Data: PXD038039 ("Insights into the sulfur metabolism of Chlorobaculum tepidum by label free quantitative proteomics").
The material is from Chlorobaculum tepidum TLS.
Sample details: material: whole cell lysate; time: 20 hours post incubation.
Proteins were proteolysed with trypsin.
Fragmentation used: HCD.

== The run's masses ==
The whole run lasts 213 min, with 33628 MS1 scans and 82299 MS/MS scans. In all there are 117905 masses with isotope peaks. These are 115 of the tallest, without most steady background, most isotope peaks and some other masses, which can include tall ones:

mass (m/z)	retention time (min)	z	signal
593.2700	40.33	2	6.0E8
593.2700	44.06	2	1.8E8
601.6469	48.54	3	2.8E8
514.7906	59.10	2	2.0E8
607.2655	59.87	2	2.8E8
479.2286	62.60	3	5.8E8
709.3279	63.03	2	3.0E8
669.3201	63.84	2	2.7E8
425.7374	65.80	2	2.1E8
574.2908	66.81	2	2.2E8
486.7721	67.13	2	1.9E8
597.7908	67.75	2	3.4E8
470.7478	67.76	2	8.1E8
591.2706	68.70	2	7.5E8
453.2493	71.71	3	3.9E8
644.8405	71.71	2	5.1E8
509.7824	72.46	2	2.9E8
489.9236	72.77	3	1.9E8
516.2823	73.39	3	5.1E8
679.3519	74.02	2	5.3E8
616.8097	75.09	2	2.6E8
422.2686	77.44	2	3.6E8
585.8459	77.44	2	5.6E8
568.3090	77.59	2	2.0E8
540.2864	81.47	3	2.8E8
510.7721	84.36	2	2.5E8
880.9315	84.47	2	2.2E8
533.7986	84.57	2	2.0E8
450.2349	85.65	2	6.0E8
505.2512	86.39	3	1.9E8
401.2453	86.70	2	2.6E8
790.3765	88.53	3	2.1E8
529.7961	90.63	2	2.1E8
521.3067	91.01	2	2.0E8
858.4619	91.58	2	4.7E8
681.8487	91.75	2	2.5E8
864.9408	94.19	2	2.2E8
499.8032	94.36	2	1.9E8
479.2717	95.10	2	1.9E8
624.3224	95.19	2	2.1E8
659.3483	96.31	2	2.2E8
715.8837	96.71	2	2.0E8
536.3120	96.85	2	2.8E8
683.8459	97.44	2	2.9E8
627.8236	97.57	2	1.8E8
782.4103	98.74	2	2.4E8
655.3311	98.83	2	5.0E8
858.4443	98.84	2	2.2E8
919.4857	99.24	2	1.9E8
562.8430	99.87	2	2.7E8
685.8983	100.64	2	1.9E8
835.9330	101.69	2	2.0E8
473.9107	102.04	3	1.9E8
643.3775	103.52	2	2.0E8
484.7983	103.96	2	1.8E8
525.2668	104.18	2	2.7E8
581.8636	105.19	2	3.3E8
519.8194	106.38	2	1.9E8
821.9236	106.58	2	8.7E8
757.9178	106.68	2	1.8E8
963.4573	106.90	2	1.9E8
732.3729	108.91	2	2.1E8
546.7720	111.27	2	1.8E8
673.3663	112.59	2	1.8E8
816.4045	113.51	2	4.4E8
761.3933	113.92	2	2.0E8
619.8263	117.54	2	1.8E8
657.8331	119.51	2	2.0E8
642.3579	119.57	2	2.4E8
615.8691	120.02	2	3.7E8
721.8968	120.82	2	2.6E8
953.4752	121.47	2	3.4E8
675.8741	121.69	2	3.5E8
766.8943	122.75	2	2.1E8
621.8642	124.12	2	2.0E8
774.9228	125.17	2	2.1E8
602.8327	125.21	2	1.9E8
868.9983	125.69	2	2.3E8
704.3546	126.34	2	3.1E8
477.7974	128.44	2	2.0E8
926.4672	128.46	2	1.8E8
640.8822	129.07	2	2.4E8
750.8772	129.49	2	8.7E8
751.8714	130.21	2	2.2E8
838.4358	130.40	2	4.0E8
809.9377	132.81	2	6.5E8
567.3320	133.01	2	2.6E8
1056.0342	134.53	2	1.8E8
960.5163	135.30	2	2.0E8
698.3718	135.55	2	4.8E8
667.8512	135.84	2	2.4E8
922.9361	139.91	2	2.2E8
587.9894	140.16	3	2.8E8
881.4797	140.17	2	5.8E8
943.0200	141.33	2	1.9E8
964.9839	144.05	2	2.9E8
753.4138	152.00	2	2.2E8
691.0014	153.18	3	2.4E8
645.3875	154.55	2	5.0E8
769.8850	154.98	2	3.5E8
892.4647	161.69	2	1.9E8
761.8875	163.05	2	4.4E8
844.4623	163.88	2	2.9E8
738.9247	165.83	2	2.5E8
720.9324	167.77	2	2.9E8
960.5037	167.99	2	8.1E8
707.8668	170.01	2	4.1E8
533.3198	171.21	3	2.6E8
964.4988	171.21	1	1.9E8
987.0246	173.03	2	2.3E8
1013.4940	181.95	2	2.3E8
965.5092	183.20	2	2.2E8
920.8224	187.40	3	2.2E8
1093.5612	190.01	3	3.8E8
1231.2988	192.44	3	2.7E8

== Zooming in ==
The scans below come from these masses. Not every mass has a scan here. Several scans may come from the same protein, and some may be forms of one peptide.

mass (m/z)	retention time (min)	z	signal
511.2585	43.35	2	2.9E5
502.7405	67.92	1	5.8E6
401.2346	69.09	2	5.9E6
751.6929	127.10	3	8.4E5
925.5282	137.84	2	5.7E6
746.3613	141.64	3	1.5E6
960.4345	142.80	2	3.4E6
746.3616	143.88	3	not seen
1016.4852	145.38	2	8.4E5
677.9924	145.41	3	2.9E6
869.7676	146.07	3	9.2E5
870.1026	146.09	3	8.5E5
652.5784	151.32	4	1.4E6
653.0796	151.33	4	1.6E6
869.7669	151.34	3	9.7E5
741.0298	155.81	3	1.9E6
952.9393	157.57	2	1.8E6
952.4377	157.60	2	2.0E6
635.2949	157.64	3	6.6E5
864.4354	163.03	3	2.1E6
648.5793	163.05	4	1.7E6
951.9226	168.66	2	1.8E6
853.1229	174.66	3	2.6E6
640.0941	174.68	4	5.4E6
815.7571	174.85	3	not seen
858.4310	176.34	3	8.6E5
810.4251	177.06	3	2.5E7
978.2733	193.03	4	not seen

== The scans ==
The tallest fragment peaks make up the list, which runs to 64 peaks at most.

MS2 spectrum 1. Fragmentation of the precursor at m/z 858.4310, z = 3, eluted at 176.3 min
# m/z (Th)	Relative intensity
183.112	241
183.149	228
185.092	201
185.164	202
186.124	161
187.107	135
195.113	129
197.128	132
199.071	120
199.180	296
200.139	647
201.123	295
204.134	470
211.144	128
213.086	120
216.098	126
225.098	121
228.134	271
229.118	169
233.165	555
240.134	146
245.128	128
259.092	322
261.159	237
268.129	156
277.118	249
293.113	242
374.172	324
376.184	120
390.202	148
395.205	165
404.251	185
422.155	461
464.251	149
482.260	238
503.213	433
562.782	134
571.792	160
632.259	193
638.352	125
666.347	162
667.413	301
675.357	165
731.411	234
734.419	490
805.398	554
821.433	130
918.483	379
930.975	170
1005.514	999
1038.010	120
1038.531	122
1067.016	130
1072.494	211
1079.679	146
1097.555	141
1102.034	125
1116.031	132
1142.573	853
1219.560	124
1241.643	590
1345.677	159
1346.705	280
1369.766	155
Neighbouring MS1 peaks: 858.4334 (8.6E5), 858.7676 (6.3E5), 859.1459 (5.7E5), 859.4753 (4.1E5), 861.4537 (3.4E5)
Match: ELKE[-18.0106]TMGSVDFIVHSIGMSQNIR (long shot); alternatively ELKETMGSVD[-18.0106]FIVHSIGMSQNIR (long shot); alternatively ELKET[-18.0106]MGSVDFIVHSIGMSQNIR (long shot)
Localization is not certain.
From: Enoyl-[acyl-carrier-protein] reductase [NADH] (fabI, Q8KFH6), if the peptide is right
Assignments (first sequence): y7+ 805.398, y8+ 918.483, y9+ 1005.514, y10+ 1142.573, y10++ 571.792, y11+ 1241.643, y20++ 1102.034, b4+ 482.260, b10+ 1072.494, b11+ 1219.560, y10-H2O++ 562.782, y19-NH3++ 1038.010, b4-H2O+ 464.251, internal-DFI 376.184, internal-HSIG 395.205

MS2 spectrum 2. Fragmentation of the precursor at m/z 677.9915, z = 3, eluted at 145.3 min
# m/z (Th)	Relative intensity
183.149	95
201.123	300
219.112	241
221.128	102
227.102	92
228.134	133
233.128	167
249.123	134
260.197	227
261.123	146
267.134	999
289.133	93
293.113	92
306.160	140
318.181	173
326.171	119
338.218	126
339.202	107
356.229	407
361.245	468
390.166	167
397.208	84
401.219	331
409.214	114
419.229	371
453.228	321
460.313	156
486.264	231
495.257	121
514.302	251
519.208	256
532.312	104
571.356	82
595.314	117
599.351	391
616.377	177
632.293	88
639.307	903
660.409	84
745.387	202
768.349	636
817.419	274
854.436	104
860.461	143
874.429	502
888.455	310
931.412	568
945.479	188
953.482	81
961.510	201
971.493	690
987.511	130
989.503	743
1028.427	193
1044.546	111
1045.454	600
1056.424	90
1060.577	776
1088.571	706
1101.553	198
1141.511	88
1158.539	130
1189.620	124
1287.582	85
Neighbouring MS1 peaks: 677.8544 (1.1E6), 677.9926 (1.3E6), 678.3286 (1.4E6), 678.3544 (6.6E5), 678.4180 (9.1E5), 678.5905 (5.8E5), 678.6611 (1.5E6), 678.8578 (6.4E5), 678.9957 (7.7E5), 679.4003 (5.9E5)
Match: KQVPYEELNYEWFMR (near certain)
From: Enoyl-[acyl-carrier-protein] reductase [NADH] (fabI, Q8KFH6)
Assignments: y2+ 306.160, y3+ 453.228, y4+ 639.307, y5+ 768.349, y6+ 931.412, y7+ 1045.454, y8+ 1158.539, y9+ 1287.582, b3+ 356.229, b6+ 745.387, b7+ 874.429, b8+ 987.511, b9+ 1101.553, y2-NH3+ 289.133, y7-NH3+ 1028.427, y8-NH3+ 1141.511, b3-H2O+ 338.218, b3-NH3+ 339.202, internal-PYE 390.166, internal-PYEE 519.208, internal-PYEEL 632.293

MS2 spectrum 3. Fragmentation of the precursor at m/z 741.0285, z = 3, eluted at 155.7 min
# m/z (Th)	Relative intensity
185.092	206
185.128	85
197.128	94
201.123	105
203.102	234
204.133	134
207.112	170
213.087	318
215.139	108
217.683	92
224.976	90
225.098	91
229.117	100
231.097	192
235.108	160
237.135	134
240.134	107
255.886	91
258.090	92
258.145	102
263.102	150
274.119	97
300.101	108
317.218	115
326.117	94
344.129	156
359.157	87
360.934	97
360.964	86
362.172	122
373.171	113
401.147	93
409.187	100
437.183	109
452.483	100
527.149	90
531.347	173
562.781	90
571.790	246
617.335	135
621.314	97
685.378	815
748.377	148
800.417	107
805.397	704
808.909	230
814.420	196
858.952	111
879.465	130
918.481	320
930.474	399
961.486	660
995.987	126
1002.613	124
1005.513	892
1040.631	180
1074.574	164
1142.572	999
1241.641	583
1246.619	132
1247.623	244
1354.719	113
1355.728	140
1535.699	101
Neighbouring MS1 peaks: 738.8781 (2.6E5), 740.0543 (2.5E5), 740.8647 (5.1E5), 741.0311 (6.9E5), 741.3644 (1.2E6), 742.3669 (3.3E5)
Match: ETMGSVDFIVHSIGMSQNIR (near certain)
From: Enoyl-[acyl-carrier-protein] reductase [NADH] (fabI, Q8KFH6)
Assignments: y5+ 617.335, y6+ 748.377, y7+ 805.397, y8+ 918.481, y9+ 1005.513, y10+ 1142.572, y10++ 571.790, y11+ 1241.641, y12+ 1354.719, y14++ 808.909, y17++ 930.474, y18++ 995.987, b2+ 231.097, y10-H2O++ 562.781, b2-H2O+ 213.087, b3-H2O+ 344.129, b4-H2O+ 401.147, a2+ 203.102, internal-SI 201.123, internal-HS 225.098, internal-DF-CO 235.108, internal-VH 237.135, internal-SIG-H2O 240.134, internal-SIG 258.145, internal-DF 263.102, internal-GSVD 359.157, internal-VDF 362.172, y12+ iso1 1355.728

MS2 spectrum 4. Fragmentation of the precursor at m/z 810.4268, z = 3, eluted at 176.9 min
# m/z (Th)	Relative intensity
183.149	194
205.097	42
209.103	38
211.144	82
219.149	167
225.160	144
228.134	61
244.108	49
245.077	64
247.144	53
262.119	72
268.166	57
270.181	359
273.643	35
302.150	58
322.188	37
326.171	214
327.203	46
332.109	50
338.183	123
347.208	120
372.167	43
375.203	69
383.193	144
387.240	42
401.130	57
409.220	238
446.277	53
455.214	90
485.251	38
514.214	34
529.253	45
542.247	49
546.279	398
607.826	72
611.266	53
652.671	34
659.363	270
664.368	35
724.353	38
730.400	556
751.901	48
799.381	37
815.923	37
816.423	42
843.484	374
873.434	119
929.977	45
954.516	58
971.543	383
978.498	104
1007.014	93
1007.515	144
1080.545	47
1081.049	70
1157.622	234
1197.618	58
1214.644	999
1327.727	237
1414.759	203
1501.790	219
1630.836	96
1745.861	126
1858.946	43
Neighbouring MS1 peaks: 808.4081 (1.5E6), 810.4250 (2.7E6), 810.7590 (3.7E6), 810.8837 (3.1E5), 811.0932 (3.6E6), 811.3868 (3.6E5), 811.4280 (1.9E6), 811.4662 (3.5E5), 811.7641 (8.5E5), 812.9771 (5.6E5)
Match: GIVFGPLDESSIGWQIALHAYR (near certain)
From: Enoyl-[acyl-carrier-protein] reductase [NADH] (fabI, Q8KFH6)
Assignments: y2+ 338.183, y3+ 409.220, y4+ 546.279, y4++ 273.643, y5+ 659.363, y6+ 730.400, y7+ 843.484, y8+ 971.543, y9+ 1157.622, y10+ 1214.644, y10++ 607.826, y11+ 1327.727, y11++ 664.368, y12+ 1414.759, y13+ 1501.790, y14+ 1630.836, y14++ 815.923, y15+ 1745.861, y15++ 873.434, y16+ 1858.946, y16++ 929.977, y17++ 978.498, y18++ 1007.014, y19++ 1080.545, b3+ 270.181, y4-NH3+ 529.253, y8-NH3+ 954.516, b12-H2O+ 1197.618, internal-PL-CO 183.149, internal-FG 205.097, internal-HA 209.103, internal-PL 211.144, internal-VF-CO 219.149, internal-GW 244.108, internal-DE 245.077, internal-VF 247.144, internal-GPL 268.166, internal-FGP 302.150, internal-ALH 322.188, internal-PLD 326.171, internal-DES 332.109, internal-GWQ 372.167, internal-GPLD 383.193, internal-PLDE 455.214, internal-IGWQ 485.251, internal-PLDES 542.247, y14++ iso1 816.423, y18++ iso1 1007.515, y19++ iso1 1081.049

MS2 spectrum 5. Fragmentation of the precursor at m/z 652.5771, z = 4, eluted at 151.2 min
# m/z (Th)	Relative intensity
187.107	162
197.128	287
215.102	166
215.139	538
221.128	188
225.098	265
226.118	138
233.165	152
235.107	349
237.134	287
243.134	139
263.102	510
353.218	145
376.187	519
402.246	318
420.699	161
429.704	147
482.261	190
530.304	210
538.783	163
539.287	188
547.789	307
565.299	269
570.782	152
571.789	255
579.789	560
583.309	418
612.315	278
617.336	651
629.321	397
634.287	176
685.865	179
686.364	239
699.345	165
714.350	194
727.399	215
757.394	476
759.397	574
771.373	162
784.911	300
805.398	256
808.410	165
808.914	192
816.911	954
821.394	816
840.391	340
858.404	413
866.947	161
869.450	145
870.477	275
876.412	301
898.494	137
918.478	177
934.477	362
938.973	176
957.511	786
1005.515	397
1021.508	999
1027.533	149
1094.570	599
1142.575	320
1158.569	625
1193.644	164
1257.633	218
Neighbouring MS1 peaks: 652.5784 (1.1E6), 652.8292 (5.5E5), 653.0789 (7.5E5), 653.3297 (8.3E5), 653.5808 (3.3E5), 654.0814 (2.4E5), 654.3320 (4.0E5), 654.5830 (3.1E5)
Match: ELKETMGSVDFIVHSIGM[+15.9949]SQNIR (near certain)
From: Enoyl-[acyl-carrier-protein] reductase [NADH] (fabI, Q8KFH6)
Assignments: y3+ 402.246, y4+ 530.304, y5+ 617.336, y7+ 821.394, y8+ 934.477, y9+ 1021.508, y10+ 1158.569, y10++ 579.789, y11+ 1257.633, y11++ 629.321, y12++ 685.865, y13++ 759.397, y14++ 816.911, b2+ 243.134, b8+ 876.412, y7-CH4SO+ 757.394, y8-CH4SO+ 870.477, y9-CH4SO+ 957.511, y10-CH4SO+ 1094.570, y10-CH4SO++ 547.789, y10-H2O++ 570.782, y11-CH4SO+ 1193.644, y13-CH4SO++ 727.399, y14-CH4SO++ 784.911, b3-H2O+ 353.218, b4-H2O+ 482.261, b5-H2O+ 583.309, b6-H2O+ 714.350, b7-H2O+ 771.373, b8-H2O+ 858.404, b8-H2O++ 429.704, a2+ 215.139, internal-SV 187.107, internal-VD 215.102, internal-HS 225.098, internal-DF-CO 235.107, internal-VH 237.134, internal-DF 263.102, internal-DFI 376.187, y12++ iso1 686.364

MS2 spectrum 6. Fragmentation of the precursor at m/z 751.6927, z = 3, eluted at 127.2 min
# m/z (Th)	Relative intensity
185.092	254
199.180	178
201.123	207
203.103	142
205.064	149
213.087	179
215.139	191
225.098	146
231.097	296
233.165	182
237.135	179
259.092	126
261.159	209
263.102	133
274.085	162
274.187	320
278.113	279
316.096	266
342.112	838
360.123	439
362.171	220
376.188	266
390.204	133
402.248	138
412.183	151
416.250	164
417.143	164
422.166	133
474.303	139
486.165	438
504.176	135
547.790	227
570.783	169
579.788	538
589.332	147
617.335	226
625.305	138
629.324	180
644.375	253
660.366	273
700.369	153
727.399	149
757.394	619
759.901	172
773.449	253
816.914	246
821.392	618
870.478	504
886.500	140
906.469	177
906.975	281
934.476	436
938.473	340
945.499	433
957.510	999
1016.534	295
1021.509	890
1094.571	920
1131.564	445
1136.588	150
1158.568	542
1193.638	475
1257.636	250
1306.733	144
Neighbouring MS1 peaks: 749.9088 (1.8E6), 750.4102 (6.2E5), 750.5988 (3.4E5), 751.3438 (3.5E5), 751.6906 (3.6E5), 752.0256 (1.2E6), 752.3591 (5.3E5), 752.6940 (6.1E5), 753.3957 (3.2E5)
Against scan 5, the neutral mass is about 354.22 Da lighter. The peaks in common include that scan's y7+, y8+, y9+, y10+, y10++, y11+, y11++ and y14++.
Match: ETM[+15.9949]GSVDFIVHSIGM[+15.9949]SQNIR (near certain)
From: Enoyl-[acyl-carrier-protein] reductase [NADH] (fabI, Q8KFH6)
Assignments: y3+ 402.248, y5+ 617.335, y7+ 821.392, y8+ 934.476, y9+ 1021.509, y10+ 1158.568, y10++ 579.788, y11+ 1257.636, y11++ 629.324, y14++ 816.914, y17++ 938.473, b2+ 231.097, y6-CH4SO+ 700.369, y7-CH4SO+ 757.394, y8-CH4SO+ 870.478, y9-CH4SO+ 957.510, y10-CH4SO+ 1094.571, y10-CH4SO++ 547.790, y10-H2O++ 570.783, y11-CH4SO+ 1193.638, y17-CH4SO++ 906.469, b2-H2O+ 213.087, b3-H2O+ 360.123, b4-H2O+ 417.143, b5-H2O+ 504.176, a2+ 203.103, internal-VDF 362.171, internal-DFI 376.188, y17-CH4SO++ iso1 906.975

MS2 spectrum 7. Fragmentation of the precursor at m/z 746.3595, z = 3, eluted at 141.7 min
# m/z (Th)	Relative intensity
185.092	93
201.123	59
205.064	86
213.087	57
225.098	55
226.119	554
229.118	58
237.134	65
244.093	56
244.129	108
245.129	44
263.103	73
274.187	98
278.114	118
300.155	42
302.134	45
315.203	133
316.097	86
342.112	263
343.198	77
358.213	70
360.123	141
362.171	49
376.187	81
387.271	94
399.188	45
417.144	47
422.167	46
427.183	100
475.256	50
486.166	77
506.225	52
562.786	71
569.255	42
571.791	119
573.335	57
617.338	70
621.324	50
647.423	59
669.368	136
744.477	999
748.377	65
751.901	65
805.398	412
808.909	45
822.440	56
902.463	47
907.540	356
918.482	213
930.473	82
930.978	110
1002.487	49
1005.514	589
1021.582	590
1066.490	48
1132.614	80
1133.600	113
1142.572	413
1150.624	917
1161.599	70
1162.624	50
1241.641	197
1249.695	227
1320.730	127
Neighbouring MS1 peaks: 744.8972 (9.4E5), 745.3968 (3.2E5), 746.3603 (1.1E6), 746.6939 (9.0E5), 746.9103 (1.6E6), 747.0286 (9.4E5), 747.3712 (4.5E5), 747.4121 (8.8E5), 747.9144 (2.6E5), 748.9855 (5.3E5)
Compared with scan 6, the neutral mass is about 16.00 Da lighter. The peaks in common include scan 6's y5+. Shifted by that mass, divided by the ion's charge: that scan's y7+ to 805.398, y8+ to 918.482, y9+ to 1005.514, y10+ to 1142.572, y10++ to 571.791.
Match: ETM[+15.9949]GSVDFIVHSIGMSQNIR (very likely)
From: Enoyl-[acyl-carrier-protein] reductase [NADH] (fabI, Q8KFH6)
Assignments: y5+ 617.338, y6+ 748.377, y7+ 805.398, y8+ 918.482, y9+ 1005.514, y10+ 1142.572, y10++ 571.791, y11+ 1241.641, y11++ 621.324, y14++ 808.909, y17++ 930.473, y10-H2O++ 562.786, b2-H2O+ 213.087, b3-H2O+ 360.123, b4-H2O+ 417.144, internal-SVD 302.134, internal-VDF 362.171, internal-DFI 376.187, internal-VDFI 475.256, y17++ iso1 930.978
Probably co-isolated: ATAVENYPFLIVR (2+, m/z 746.91): b3+ 244.129, y2+ 274.187, b4+ 343.198, y3+ 387.271, y5+ 647.423, y6+ 744.477, y7+ 907.540, y8+ 1021.582, y9+ 1150.624, y10+ 1249.695, y11+ 1320.730

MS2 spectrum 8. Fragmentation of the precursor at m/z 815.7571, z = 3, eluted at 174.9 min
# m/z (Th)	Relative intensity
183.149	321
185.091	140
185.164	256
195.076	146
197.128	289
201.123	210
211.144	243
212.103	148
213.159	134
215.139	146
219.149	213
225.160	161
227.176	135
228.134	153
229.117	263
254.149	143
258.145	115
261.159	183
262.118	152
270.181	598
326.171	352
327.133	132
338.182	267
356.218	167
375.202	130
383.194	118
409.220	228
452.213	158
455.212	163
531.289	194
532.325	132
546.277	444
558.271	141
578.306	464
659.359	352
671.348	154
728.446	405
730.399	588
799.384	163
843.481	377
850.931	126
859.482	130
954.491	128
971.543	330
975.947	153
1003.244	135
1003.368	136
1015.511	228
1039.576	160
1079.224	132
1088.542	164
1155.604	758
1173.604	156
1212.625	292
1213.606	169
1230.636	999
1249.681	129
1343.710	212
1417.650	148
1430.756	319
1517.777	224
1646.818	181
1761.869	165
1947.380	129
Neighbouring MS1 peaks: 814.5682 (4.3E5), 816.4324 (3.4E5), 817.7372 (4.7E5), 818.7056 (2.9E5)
Compared with scan 4, this peptide measures about 15.99 Da heavier. Recurring here: scan 4's b3+, y2+, y3+, y4+, y5+, y6+, y7+ and y8+. Shifted by that mass: scan 4's y9+ to 1173.604, y10+ to 1230.636, y11+ to 1343.710, y12+ to 1430.756, y13+ to 1517.777.
Match: GIVFGPLDESSIGW[+15.9949]QIALHAYR (very likely)
From: Enoyl-[acyl-carrier-protein] reductase [NADH] (fabI, Q8KFH6)
Assignments: y2+ 338.182, y3+ 409.220, y4+ 546.277, y5+ 659.359, y6+ 730.399, y7+ 843.481, y8+ 971.543, y9+ 1173.604, y10+ 1230.636, y11+ 1343.710, y12+ 1430.756, y13+ 1517.777, y14+ 1646.818, y15+ 1761.869, y19++ 1088.542, b3+ 270.181, b10+ 1015.511, y10-NH3+ 1213.606, internal-PL-CO 183.149, internal-IV-CO 185.164, internal-SI 201.123, internal-PL 211.144, internal-IV 213.159, internal-LD 229.117, internal-SIG 258.145, internal-PLD 326.171, internal-GPLD 383.194, internal-PLDE 455.212

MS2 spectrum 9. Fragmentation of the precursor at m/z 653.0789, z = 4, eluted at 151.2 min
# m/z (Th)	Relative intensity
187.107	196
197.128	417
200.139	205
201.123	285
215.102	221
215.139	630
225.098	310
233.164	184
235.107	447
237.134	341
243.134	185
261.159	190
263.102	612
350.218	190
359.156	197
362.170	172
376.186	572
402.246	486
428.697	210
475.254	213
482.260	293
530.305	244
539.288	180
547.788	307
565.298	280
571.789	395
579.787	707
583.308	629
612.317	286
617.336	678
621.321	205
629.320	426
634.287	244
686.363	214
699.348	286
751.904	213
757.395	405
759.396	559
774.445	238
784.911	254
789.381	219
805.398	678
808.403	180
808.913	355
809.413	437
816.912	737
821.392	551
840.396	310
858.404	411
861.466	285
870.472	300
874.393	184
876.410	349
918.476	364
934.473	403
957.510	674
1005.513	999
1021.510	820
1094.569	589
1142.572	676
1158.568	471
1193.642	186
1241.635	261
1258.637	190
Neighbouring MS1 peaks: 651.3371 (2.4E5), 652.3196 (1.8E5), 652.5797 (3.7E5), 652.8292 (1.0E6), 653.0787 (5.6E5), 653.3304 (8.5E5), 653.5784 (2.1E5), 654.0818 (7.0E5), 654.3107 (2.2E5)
Match: ELKETMGSVDFIVHSIGM[+15.9949]SQNIR isolated at M+2 (near certain)
From: Enoyl-[acyl-carrier-protein] reductase [NADH] (fabI, Q8KFH6)
Assignments: y3+ 402.246, y4+ 530.305, y5+ 617.336, y7+ 821.392, y8+ 934.473, y9+ 1021.510, y10+ 1158.568, y10++ 579.787, y11++ 629.320, y13++ 759.396, y14++ 816.912, b2+ 243.134, b7+ 789.381, b8+ 876.410, y7-CH4SO+ 757.395, y9-CH4SO+ 957.510, y10-CH4SO+ 1094.569, y10-CH4SO++ 547.788, y11-CH4SO+ 1193.642, y14-CH4SO++ 784.911, y14-NH3++ 808.403, b4-H2O+ 482.260, b5-H2O+ 583.308, b8-H2O+ 858.404, a2+ 215.139, internal-IVH 350.218, internal-GSVD 359.156, internal-VDF 362.170, internal-DFI 376.186, internal-VDFI 475.254

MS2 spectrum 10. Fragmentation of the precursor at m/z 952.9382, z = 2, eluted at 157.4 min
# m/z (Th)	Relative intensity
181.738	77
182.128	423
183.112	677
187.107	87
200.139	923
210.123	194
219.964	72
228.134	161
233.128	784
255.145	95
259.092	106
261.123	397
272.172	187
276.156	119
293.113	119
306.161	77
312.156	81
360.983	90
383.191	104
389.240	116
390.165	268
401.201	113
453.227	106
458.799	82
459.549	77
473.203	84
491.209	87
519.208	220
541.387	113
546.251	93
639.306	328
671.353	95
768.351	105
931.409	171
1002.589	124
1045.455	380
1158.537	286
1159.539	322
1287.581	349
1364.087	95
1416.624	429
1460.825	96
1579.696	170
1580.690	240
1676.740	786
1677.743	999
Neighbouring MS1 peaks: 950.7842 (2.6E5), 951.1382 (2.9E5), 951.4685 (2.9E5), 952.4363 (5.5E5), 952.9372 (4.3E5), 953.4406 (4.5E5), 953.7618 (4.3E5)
Match: QVPYEELNYEWFMR isolated at M+1 (near certain)
From: Enoyl-[acyl-carrier-protein] reductase [NADH] (fabI, Q8KFH6)
Assignments: y2+ 306.161, y3+ 453.227, y4+ 639.306, y5+ 768.351, y6+ 931.409, y7+ 1045.455, y8+ 1158.537, y9+ 1287.581, y10+ 1416.624, y11+ 1579.696, y12+ 1676.740, b2+ 228.134, b2-H2O+ 210.123, a2+ 200.139, internal-PY-CO 233.128, internal-EE 259.092, internal-PY 261.123, internal-YE 293.113, internal-PYE 390.165, internal-PYEE 519.208, y8+ iso1 1159.539, y11+ iso1 1580.690, y12+ iso1 1677.743

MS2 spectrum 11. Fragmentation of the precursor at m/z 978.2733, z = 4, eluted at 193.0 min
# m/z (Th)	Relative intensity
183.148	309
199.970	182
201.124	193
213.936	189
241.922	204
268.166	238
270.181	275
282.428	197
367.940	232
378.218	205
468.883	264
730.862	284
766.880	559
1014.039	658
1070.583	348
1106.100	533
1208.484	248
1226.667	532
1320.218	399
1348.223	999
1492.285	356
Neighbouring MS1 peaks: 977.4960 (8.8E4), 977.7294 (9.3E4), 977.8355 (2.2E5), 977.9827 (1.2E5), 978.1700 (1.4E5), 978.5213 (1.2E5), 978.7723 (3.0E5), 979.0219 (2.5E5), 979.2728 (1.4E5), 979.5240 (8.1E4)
Relative to scan 4, this peptide measures about 1480.81 Da heavier. Shared peaks include that scan's b3+. Moved by the same mass, divided by the ion's charge: scan 4's y4++ to 1014.039 (y19++ here), y10++ to 1348.223 (y25++ here).
Match: GIVFGPLDESSIGWQIALHAYREGAQVALSNVATAIR (toss-up)
From: Enoyl-[acyl-carrier-protein] reductase [NADH] (fabI, Q8KFH6), if the peptide is right
Assignments: y19++ 1014.039, y20++ 1070.583, y21++ 1106.100, y23++ 1226.667, y25++ 1348.223, b3+ 270.181, internal-SI 201.124, internal-GPL 268.166

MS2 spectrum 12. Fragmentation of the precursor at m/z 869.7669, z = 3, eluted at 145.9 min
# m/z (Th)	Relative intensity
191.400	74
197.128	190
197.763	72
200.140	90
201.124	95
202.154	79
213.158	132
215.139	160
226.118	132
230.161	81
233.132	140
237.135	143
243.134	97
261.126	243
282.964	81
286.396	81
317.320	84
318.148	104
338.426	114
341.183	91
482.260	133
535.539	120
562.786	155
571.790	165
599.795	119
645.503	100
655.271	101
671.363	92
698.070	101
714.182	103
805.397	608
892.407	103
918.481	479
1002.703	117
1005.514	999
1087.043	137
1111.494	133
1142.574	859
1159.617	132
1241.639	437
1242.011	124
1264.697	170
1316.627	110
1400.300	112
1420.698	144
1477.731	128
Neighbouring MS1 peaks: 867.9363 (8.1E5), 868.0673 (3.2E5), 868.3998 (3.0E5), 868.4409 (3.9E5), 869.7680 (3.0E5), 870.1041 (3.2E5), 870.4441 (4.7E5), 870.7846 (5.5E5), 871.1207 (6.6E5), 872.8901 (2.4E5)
Against scan 7, this peptide measures about 370.22 Da heavier. Shared peaks include scan 7's y7+, y8+, y9+, y10+, y10++ and y11+.
Match: ELKETM[+15.9949]GSVDFIVHSIGMSQNIR (very likely)
From: Enoyl-[acyl-carrier-protein] reductase [NADH] (fabI, Q8KFH6)
Assignments: y7+ 805.397, y8+ 918.481, y9+ 1005.514, y10+ 1142.574, y10++ 571.790, y11+ 1241.639, b2+ 243.134, b8+ 892.407, y10-H2O++ 562.786, b4-H2O+ 482.260, a2+ 215.139, internal-SI 201.124, internal-IV 213.158, internal-VH 237.135

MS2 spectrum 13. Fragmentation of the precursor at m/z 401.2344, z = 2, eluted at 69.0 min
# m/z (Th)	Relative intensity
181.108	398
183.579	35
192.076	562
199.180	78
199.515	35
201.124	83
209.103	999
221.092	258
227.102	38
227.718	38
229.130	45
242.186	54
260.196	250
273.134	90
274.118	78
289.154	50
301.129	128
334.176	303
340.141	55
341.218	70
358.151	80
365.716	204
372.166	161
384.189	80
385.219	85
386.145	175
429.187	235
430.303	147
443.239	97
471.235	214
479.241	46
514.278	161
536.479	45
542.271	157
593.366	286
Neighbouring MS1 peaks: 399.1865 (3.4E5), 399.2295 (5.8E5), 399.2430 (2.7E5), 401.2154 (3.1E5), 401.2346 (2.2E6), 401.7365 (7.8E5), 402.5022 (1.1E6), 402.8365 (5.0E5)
Match: AHYGLLK (near certain)
From: Enoyl-[acyl-carrier-protein] reductase [NADH] (fabI, Q8KFH6)
Assignments: y2+ 260.196, y4+ 430.303, y5+ 593.366, y6++ 365.716, b2+ 209.103, b3+ 372.166, b4+ 429.187, b5+ 542.271, y2-H2O+ 242.186, a2+ 181.108, a5+ 514.278, internal-YG 221.092, internal-HY-CO 273.134, internal-HY 301.129, internal-YGL 334.176, internal-HYG 358.151, internal-HYGL 471.235

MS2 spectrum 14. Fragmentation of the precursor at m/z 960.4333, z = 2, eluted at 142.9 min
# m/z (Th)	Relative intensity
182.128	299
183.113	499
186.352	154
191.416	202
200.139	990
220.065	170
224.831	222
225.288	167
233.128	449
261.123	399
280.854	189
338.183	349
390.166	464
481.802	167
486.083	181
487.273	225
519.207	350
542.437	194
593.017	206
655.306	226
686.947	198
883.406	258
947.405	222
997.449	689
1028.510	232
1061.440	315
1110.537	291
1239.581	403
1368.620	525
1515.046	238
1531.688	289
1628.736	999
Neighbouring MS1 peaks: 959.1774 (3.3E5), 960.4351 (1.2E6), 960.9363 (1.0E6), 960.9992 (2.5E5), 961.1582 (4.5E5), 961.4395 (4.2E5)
Match: QVPYEELNYEWFM[+15.9949]R (toss-up)
From: Enoyl-[acyl-carrier-protein] reductase [NADH] (fabI, Q8KFH6), if the peptide is right
Assignments: y4+ 655.306, y6+ 947.405, y7+ 1061.440, y6-CH4SO+ 883.406, y7-CH4SO+ 997.449, y8-CH4SO+ 1110.537, y9-CH4SO+ 1239.581, y10-CH4SO+ 1368.620, y11-CH4SO+ 1531.688, y12-CH4SO+ 1628.736, a2+ 200.139

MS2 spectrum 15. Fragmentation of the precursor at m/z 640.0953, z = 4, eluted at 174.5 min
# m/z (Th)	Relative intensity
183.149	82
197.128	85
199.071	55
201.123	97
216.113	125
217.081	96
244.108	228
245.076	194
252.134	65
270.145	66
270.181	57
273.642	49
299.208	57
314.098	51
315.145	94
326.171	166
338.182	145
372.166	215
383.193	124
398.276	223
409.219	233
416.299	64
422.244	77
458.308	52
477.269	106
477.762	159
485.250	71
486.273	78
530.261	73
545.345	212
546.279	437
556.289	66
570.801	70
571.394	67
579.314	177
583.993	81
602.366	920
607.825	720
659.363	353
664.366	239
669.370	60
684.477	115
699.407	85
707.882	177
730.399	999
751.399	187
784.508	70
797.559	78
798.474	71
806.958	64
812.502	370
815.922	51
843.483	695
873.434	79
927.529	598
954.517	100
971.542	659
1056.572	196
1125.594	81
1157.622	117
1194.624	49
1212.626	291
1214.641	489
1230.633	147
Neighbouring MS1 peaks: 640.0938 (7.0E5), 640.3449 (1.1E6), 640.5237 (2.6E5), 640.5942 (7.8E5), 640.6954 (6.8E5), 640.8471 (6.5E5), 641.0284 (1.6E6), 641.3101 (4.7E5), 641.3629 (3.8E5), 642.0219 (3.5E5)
Against scan 4, the neutral mass is about 128.09 Da heavier. The peaks in common include scan 4's y7+, y8+, y9+, y10+, y10++, y11++, y14++ and y15++. Shifted by that mass: that scan's b3+ to 398.276 (b4+ here).
Match: KGIVFGPLDESSIGWQIALHAYR (near certain)
From: Enoyl-[acyl-carrier-protein] reductase [NADH] (fabI, Q8KFH6)
Assignments: y2+ 338.182, y3+ 409.219, y4+ 546.279, y4++ 273.642, y5+ 659.363, y6+ 730.399, y7+ 843.483, y7++ 422.244, y8+ 971.542, y8++ 486.273, y9+ 1157.622, y9++ 579.314, y10+ 1214.641, y10++ 607.825, y11++ 664.366, y12++ 707.882, y13++ 751.399, y14++ 815.922, y15++ 873.434, b3+ 299.208, b4+ 398.276, b5+ 545.345, b6+ 602.366, b8+ 812.502, b9+ 927.529, b10+ 1056.572, b12+ 1230.633, y8-NH3+ 954.517, y8-NH3++ 477.762, y9-NH3++ 570.801, b11-H2O+ 1125.594, b12-H2O+ 1212.626, a8+ 784.508, internal-ES-H2O 199.071, internal-SI 201.123, internal-GW-CO 216.113, internal-ES 217.081, internal-GW 244.108, internal-DE 245.076, internal-GIV 270.181, internal-WQ 315.145, internal-PLD 326.171, internal-GWQ 372.166, internal-GPLD 383.193, internal-IGWQ 485.250

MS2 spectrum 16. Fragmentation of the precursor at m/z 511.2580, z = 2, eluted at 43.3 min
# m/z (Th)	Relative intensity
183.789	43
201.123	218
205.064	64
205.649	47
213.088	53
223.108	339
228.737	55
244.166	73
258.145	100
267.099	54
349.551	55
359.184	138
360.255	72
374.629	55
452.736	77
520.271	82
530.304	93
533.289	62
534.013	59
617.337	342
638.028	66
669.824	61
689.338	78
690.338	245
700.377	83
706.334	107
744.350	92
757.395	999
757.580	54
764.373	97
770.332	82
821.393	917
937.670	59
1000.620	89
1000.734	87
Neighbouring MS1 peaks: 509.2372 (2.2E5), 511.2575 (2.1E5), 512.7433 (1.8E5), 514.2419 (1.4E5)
Against scan 5, this peptide measures about 1585.78 Da lighter. Recurring here: that scan's y4+, y5+ and y7+.
Match: SIGM[+15.9949]SQNIR (near certain)
From: Enoyl-[acyl-carrier-protein] reductase [NADH] (fabI, Q8KFH6)
Assignments: y4+ 530.304, y5+ 617.337, y6+ 764.373, y7+ 821.393, b2+ 201.123, b3+ 258.145, y6-CH4SO+ 700.377, y7-CH4SO+ 757.395

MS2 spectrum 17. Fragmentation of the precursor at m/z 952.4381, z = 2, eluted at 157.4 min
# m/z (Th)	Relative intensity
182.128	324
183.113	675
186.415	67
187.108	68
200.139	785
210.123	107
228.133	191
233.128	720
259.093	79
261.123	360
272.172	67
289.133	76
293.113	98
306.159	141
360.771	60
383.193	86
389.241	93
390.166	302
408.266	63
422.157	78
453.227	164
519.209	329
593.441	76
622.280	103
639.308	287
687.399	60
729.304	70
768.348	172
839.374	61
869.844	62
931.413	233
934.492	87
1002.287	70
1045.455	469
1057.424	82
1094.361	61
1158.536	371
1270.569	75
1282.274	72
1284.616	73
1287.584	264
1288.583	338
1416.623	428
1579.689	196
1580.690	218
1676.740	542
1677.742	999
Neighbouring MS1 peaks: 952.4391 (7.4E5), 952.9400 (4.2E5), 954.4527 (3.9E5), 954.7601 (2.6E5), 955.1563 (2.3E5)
Against scan 2, this peptide measures about 128.09 Da lighter. The peaks in common include that scan's y2+, y3+, y4+, y5+, y6+, y7+, y8+ and y9+. Shifted by that mass: that scan's b3+ to 228.133 (b2+ here).
Match: QVPYEELNYEWFMR (near certain)
From: Enoyl-[acyl-carrier-protein] reductase [NADH] (fabI, Q8KFH6)
Assignments: y2+ 306.159, y3+ 453.227, y4+ 639.308, y5+ 768.348, y6+ 931.413, y7+ 1045.455, y8+ 1158.536, y9+ 1287.584, y10+ 1416.623, y11+ 1579.689, y12+ 1676.740, b2+ 228.133, y2-NH3+ 289.133, y4-NH3+ 622.280, b2-H2O+ 210.123, b6-NH3+ 729.304, b12-H2O+ 1580.690, a2+ 200.139, internal-PY-CO 233.128, internal-EE 259.093, internal-PY 261.123, internal-YE 293.113, internal-PYE 390.166, internal-YEE 422.157, internal-PYEE 519.209, y9+ iso1 1288.583, y12+ iso1 1677.742

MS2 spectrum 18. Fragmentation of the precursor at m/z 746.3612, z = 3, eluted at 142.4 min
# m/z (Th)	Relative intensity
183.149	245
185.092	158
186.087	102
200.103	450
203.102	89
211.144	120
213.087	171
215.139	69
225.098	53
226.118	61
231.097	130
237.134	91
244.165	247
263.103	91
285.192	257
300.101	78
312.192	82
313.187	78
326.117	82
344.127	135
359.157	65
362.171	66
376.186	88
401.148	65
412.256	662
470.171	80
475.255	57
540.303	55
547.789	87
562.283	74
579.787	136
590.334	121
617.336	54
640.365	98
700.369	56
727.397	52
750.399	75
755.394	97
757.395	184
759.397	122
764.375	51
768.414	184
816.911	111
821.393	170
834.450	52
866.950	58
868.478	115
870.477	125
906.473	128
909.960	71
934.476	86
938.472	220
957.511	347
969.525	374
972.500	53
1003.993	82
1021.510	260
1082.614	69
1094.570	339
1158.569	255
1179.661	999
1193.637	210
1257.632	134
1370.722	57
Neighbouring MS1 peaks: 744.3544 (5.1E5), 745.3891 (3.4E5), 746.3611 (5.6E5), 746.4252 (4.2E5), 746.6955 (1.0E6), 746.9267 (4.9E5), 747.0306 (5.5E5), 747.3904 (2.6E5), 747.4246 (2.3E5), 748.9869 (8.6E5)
Against scan 6, this peptide measures about 15.99 Da lighter. Recurring here: that scan's y7+, y8+, y9+, y10+, y10++, y11+, y14++ and y17++.
Match: ETMGSVDFIVHSIGM[+15.9949]SQNIR (near certain)
From: Enoyl-[acyl-carrier-protein] reductase [NADH] (fabI, Q8KFH6)
Assignments: y5+ 617.336, y6+ 764.375, y7+ 821.393, y8+ 934.476, y9+ 1021.510, y10+ 1158.569, y10++ 579.787, y11+ 1257.632, y12+ 1370.722, y13++ 759.397, y14++ 816.911, y16++ 909.960, y17++ 938.472, y18++ 1003.993, b2+ 231.097, y6-CH4SO+ 700.369, y7-CH4SO+ 757.395, y8-CH4SO+ 870.477, y9-CH4SO+ 957.511, y10-CH4SO+ 1094.570, y10-CH4SO++ 547.789, y11-CH4SO+ 1193.637, y13-CH4SO++ 727.397, y13-H2O++ 750.399, y17-CH4SO++ 906.473, b2-H2O+ 213.087, b3-H2O+ 344.127, b4-H2O+ 401.148, a2+ 203.102, internal-GSVD 359.157, internal-VDF 362.171, internal-DFI 376.186, internal-VDFI 475.255
Probably co-isolated: AGAIPITIDLDPAPK (2+, m/z 746.42): b3+ 200.103, y2+ 244.165, b4+ 313.187, y4+ 412.256, y6+ 640.365, y7+ 755.394, y8+ 868.478, y9+ 969.525, y10+ 1082.614, y11+ 1179.661

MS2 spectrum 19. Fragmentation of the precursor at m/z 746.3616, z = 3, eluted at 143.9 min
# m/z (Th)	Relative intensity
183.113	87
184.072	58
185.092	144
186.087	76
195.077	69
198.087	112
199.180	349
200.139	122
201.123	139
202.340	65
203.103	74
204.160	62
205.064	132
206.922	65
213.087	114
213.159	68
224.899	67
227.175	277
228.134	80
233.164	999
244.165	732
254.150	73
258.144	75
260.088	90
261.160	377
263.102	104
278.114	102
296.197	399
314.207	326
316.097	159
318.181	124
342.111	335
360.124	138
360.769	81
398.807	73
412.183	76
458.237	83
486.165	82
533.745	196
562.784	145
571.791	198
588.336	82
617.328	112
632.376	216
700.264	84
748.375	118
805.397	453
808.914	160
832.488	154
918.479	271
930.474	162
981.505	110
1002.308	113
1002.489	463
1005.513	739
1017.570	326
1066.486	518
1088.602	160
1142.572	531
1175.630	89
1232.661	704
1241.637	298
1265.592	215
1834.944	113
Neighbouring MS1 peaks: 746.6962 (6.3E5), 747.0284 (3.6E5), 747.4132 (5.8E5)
Same precursor as scan 7, but 2 min later. Recurring here: that scan's y7+, y8+, y9+, y10+, y10++, y11+, y14++ and y17++.
Match: ETM[+15.9949]GSVDFIVHSIGMSQNIR (very likely)
From: Enoyl-[acyl-carrier-protein] reductase [NADH] (fabI, Q8KFH6)
Assignments: y6+ 748.375, y7+ 805.397, y8+ 918.479, y9+ 1005.513, y10+ 1142.572, y10++ 571.791, y11+ 1241.637, y14++ 808.914, y17++ 930.474, y10-H2O++ 562.784, b2-H2O+ 213.087, b3-H2O+ 360.124, a2+ 203.103, internal-SIG 258.144
Probably co-isolated: FIGSAGQSLGAFIPK (2+, m/z 746.91): y2+ 244.165, b2+ 261.160, b3+ 318.181, y6+ 632.376, y8+ 832.488, y10+ 1017.570, y11+ 1088.602, y13+ 1232.661

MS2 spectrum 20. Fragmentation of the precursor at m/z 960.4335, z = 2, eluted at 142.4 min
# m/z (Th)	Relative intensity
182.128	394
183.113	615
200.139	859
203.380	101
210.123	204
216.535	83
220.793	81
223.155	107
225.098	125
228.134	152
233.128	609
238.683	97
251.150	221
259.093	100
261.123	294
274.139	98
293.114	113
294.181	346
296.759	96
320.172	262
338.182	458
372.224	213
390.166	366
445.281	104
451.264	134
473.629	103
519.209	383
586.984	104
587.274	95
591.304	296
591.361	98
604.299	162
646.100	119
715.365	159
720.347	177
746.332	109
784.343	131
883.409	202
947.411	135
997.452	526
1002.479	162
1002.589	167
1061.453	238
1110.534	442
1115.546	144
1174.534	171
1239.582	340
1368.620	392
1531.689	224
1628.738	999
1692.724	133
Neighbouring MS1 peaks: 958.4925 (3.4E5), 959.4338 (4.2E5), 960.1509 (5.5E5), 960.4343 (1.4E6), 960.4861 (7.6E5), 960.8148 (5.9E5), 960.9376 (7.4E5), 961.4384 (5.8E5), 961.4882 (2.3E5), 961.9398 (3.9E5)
Relative to scan 17, this peptide measures about 15.99 Da heavier. Recurring here: that scan's b2+. Moved by the same mass: that scan's y5+ to 784.343, y6+ to 947.411, y7+ to 1061.453, y8+ to 1174.534, y12+ to 1692.724.
Match: QVPYEELNYEWFM[+15.9949]R (very likely)
From: Enoyl-[acyl-carrier-protein] reductase [NADH] (fabI, Q8KFH6)
Assignments: y5+ 784.343, y6+ 947.411, y7+ 1061.453, y8+ 1174.534, y12+ 1692.724, b2+ 228.134, b6+ 746.332, y4-CH4SO+ 591.304, y5-CH4SO+ 720.347, y6-CH4SO+ 883.409, y7-CH4SO+ 997.452, y8-CH4SO+ 1110.534, y9-CH4SO+ 1239.582, y10-CH4SO+ 1368.620, y11-CH4SO+ 1531.689, y12-CH4SO+ 1628.738, b2-H2O+ 210.123, a2+ 200.139

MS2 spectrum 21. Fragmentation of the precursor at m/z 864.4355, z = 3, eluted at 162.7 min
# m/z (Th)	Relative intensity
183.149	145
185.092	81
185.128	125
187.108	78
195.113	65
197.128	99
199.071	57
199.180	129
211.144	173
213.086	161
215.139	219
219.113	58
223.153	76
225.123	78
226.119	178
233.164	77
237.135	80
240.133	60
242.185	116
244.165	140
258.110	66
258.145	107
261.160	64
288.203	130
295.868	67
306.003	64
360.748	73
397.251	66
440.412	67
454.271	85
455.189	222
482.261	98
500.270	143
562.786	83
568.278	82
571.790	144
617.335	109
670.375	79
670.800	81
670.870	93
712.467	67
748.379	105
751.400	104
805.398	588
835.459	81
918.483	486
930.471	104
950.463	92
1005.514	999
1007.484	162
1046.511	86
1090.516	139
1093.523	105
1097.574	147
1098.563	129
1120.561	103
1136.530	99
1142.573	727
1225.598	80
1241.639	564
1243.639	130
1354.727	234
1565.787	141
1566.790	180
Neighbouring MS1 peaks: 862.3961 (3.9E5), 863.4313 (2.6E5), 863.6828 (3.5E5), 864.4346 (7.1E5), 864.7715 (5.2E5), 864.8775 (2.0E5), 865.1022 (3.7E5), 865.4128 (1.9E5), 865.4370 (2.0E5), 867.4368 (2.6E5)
Relative to scan 12, the neutral mass is about 15.99 Da lighter. The peaks in common include that scan's y7+, y8+, y9+, y10+, y10++ and y11+.
Match: ELKETMGSVDFIVHSIGMSQNIR (near certain)
From: Enoyl-[acyl-carrier-protein] reductase [NADH] (fabI, Q8KFH6)
Assignments: y2+ 288.203, y5+ 617.335, y6+ 748.379, y7+ 805.398, y8+ 918.483, y9+ 1005.514, y10+ 1142.573, y10++ 571.790, y11+ 1241.639, y12+ 1354.727, y13++ 751.400, y17++ 930.471, y19++ 1046.511, b4+ 500.270, b10+ 1090.516, y10-H2O++ 562.786, b2-H2O+ 225.123, b4-H2O+ 482.261, a2+ 215.139, internal-SV 187.108, internal-FI-CO 233.164, internal-VH 237.135, internal-KE-H2O 240.133, internal-LK 242.185, internal-KE 258.145, internal-FI 261.160

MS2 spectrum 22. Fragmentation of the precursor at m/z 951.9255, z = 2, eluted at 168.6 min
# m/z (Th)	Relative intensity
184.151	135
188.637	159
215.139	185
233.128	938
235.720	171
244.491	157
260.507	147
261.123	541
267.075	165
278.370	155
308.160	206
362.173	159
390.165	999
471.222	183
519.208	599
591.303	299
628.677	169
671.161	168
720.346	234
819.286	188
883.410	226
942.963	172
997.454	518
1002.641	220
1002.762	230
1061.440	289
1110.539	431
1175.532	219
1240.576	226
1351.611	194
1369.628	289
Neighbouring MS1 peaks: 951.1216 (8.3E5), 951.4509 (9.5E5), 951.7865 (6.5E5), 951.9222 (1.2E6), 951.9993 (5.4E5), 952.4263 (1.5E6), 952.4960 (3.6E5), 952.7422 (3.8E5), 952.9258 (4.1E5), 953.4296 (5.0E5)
Match: [-17.0265]-QVPYEELNYEWFM[+15.9949]R (toss-up)
From: Enoyl-[acyl-carrier-protein] reductase [NADH] (fabI, Q8KFH6), if the peptide is right
Assignments: y7+ 1061.440, b3+ 308.160, b4+ 471.222, y4-CH4SO+ 591.303, y5-CH4SO+ 720.346, y6-CH4SO+ 883.410, y7-CH4SO+ 997.454, y8-CH4SO+ 1110.539

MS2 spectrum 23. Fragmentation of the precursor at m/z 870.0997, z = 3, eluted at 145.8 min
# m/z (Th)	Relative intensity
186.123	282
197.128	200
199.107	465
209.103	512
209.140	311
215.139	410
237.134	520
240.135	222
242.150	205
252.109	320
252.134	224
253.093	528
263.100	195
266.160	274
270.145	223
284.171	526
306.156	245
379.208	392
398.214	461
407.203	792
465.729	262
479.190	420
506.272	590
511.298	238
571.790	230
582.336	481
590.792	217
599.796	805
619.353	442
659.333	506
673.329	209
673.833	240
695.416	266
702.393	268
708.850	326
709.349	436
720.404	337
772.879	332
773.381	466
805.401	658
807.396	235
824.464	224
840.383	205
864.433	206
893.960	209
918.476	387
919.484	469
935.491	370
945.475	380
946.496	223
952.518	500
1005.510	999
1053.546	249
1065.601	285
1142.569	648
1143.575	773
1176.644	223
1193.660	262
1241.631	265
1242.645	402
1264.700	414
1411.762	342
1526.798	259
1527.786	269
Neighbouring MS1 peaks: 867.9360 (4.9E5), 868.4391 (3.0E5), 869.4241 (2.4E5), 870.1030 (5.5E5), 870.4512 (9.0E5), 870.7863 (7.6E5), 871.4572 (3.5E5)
Match: ELKETM[+15.9949]GSVDFIVHSIGMSQNIR isolated at M+1 (toss-up)
From: Enoyl-[acyl-carrier-protein] reductase [NADH] (fabI, Q8KFH6), if the peptide is right
Assignments: y7+ 805.401, y8+ 918.476, y9+ 1005.510, y10+ 1142.569, y10++ 571.790, y11+ 1241.631, a2+ 215.139, y8+ iso1 919.484, y10+ iso1 1143.575, y11+ iso1 1242.645

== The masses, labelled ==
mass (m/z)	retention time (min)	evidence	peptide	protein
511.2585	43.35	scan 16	SIGM[+15.9949]SQNIR	fabI
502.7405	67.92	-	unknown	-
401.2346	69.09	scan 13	AHYGLLK	fabI
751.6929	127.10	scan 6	ETM[+15.9949]GSVDFIVHSIGM[+15.9949]SQNIR	fabI
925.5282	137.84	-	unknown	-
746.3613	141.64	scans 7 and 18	ETMGSVDFIVHSIGM[+15.9949]SQNIR	fabI
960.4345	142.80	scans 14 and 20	QVPYEELNYEWFM[+15.9949]R	fabI
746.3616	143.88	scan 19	ETM[+15.9949]GSVDFIVHSIGMSQNIR	fabI
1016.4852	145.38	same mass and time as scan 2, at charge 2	KQVPYEELNYEWFMR	fabI
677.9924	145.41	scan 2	KQVPYEELNYEWFMR	fabI
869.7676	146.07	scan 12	ELKETM[+15.9949]GSVDFIVHSIGMSQNIR	fabI
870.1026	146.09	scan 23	ELKETM[+15.9949]GSVDFIVHSIGMSQNIR isolated at M+1 (uncertain)	fabI, if the peptide is right
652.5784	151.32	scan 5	ELKETMGSVDFIVHSIGM[+15.9949]SQNIR	fabI
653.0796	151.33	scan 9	ELKETMGSVDFIVHSIGM[+15.9949]SQNIR isolated at M+2	fabI
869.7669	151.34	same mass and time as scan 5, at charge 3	ELKETMGSVDFIVHSIGM[+15.9949]SQNIR	fabI
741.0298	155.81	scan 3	ETMGSVDFIVHSIGMSQNIR	fabI
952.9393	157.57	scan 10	QVPYEELNYEWFMR isolated at M+1	fabI
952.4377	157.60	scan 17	QVPYEELNYEWFMR	fabI
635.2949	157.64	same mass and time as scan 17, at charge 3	QVPYEELNYEWFMR	fabI
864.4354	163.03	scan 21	ELKETMGSVDFIVHSIGMSQNIR	fabI
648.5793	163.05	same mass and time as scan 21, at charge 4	ELKETMGSVDFIVHSIGMSQNIR	fabI
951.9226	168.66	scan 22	[-17.0265]-QVPYEELNYEWFM[+15.9949]R (uncertain)	fabI, if the peptide is right
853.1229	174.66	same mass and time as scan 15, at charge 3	KGIVFGPLDESSIGWQIALHAYR	fabI
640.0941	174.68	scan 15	KGIVFGPLDESSIGWQIALHAYR	fabI
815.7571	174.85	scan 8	GIVFGPLDESSIGW[+15.9949]QIALHAYR	fabI
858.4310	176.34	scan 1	ELKE[-18.0106]TMGSVDFIVHSIGMSQNIR (only a guess)	fabI, if the peptide is right
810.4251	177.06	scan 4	GIVFGPLDESSIGWQIALHAYR	fabI
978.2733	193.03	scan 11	GIVFGPLDESSIGWQIALHAYREGAQVALSNVATAIR (uncertain)	fabI, if the peptide is right

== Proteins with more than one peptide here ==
- Scans 2, 3, 4, 5, 6, 7, 8, 9, 10, 12, 13, 15, 16, 17, 18, 19, 20 and 21: 8 peptides of Enoyl-[acyl-carrier-protein] reductase [NADH] (fabI, Q8KFH6). These scans cover residues 5-11, 14-36 and 84-121 of its 293 residues. Scans 1, 11, 14, 22 and 23 may belong here too.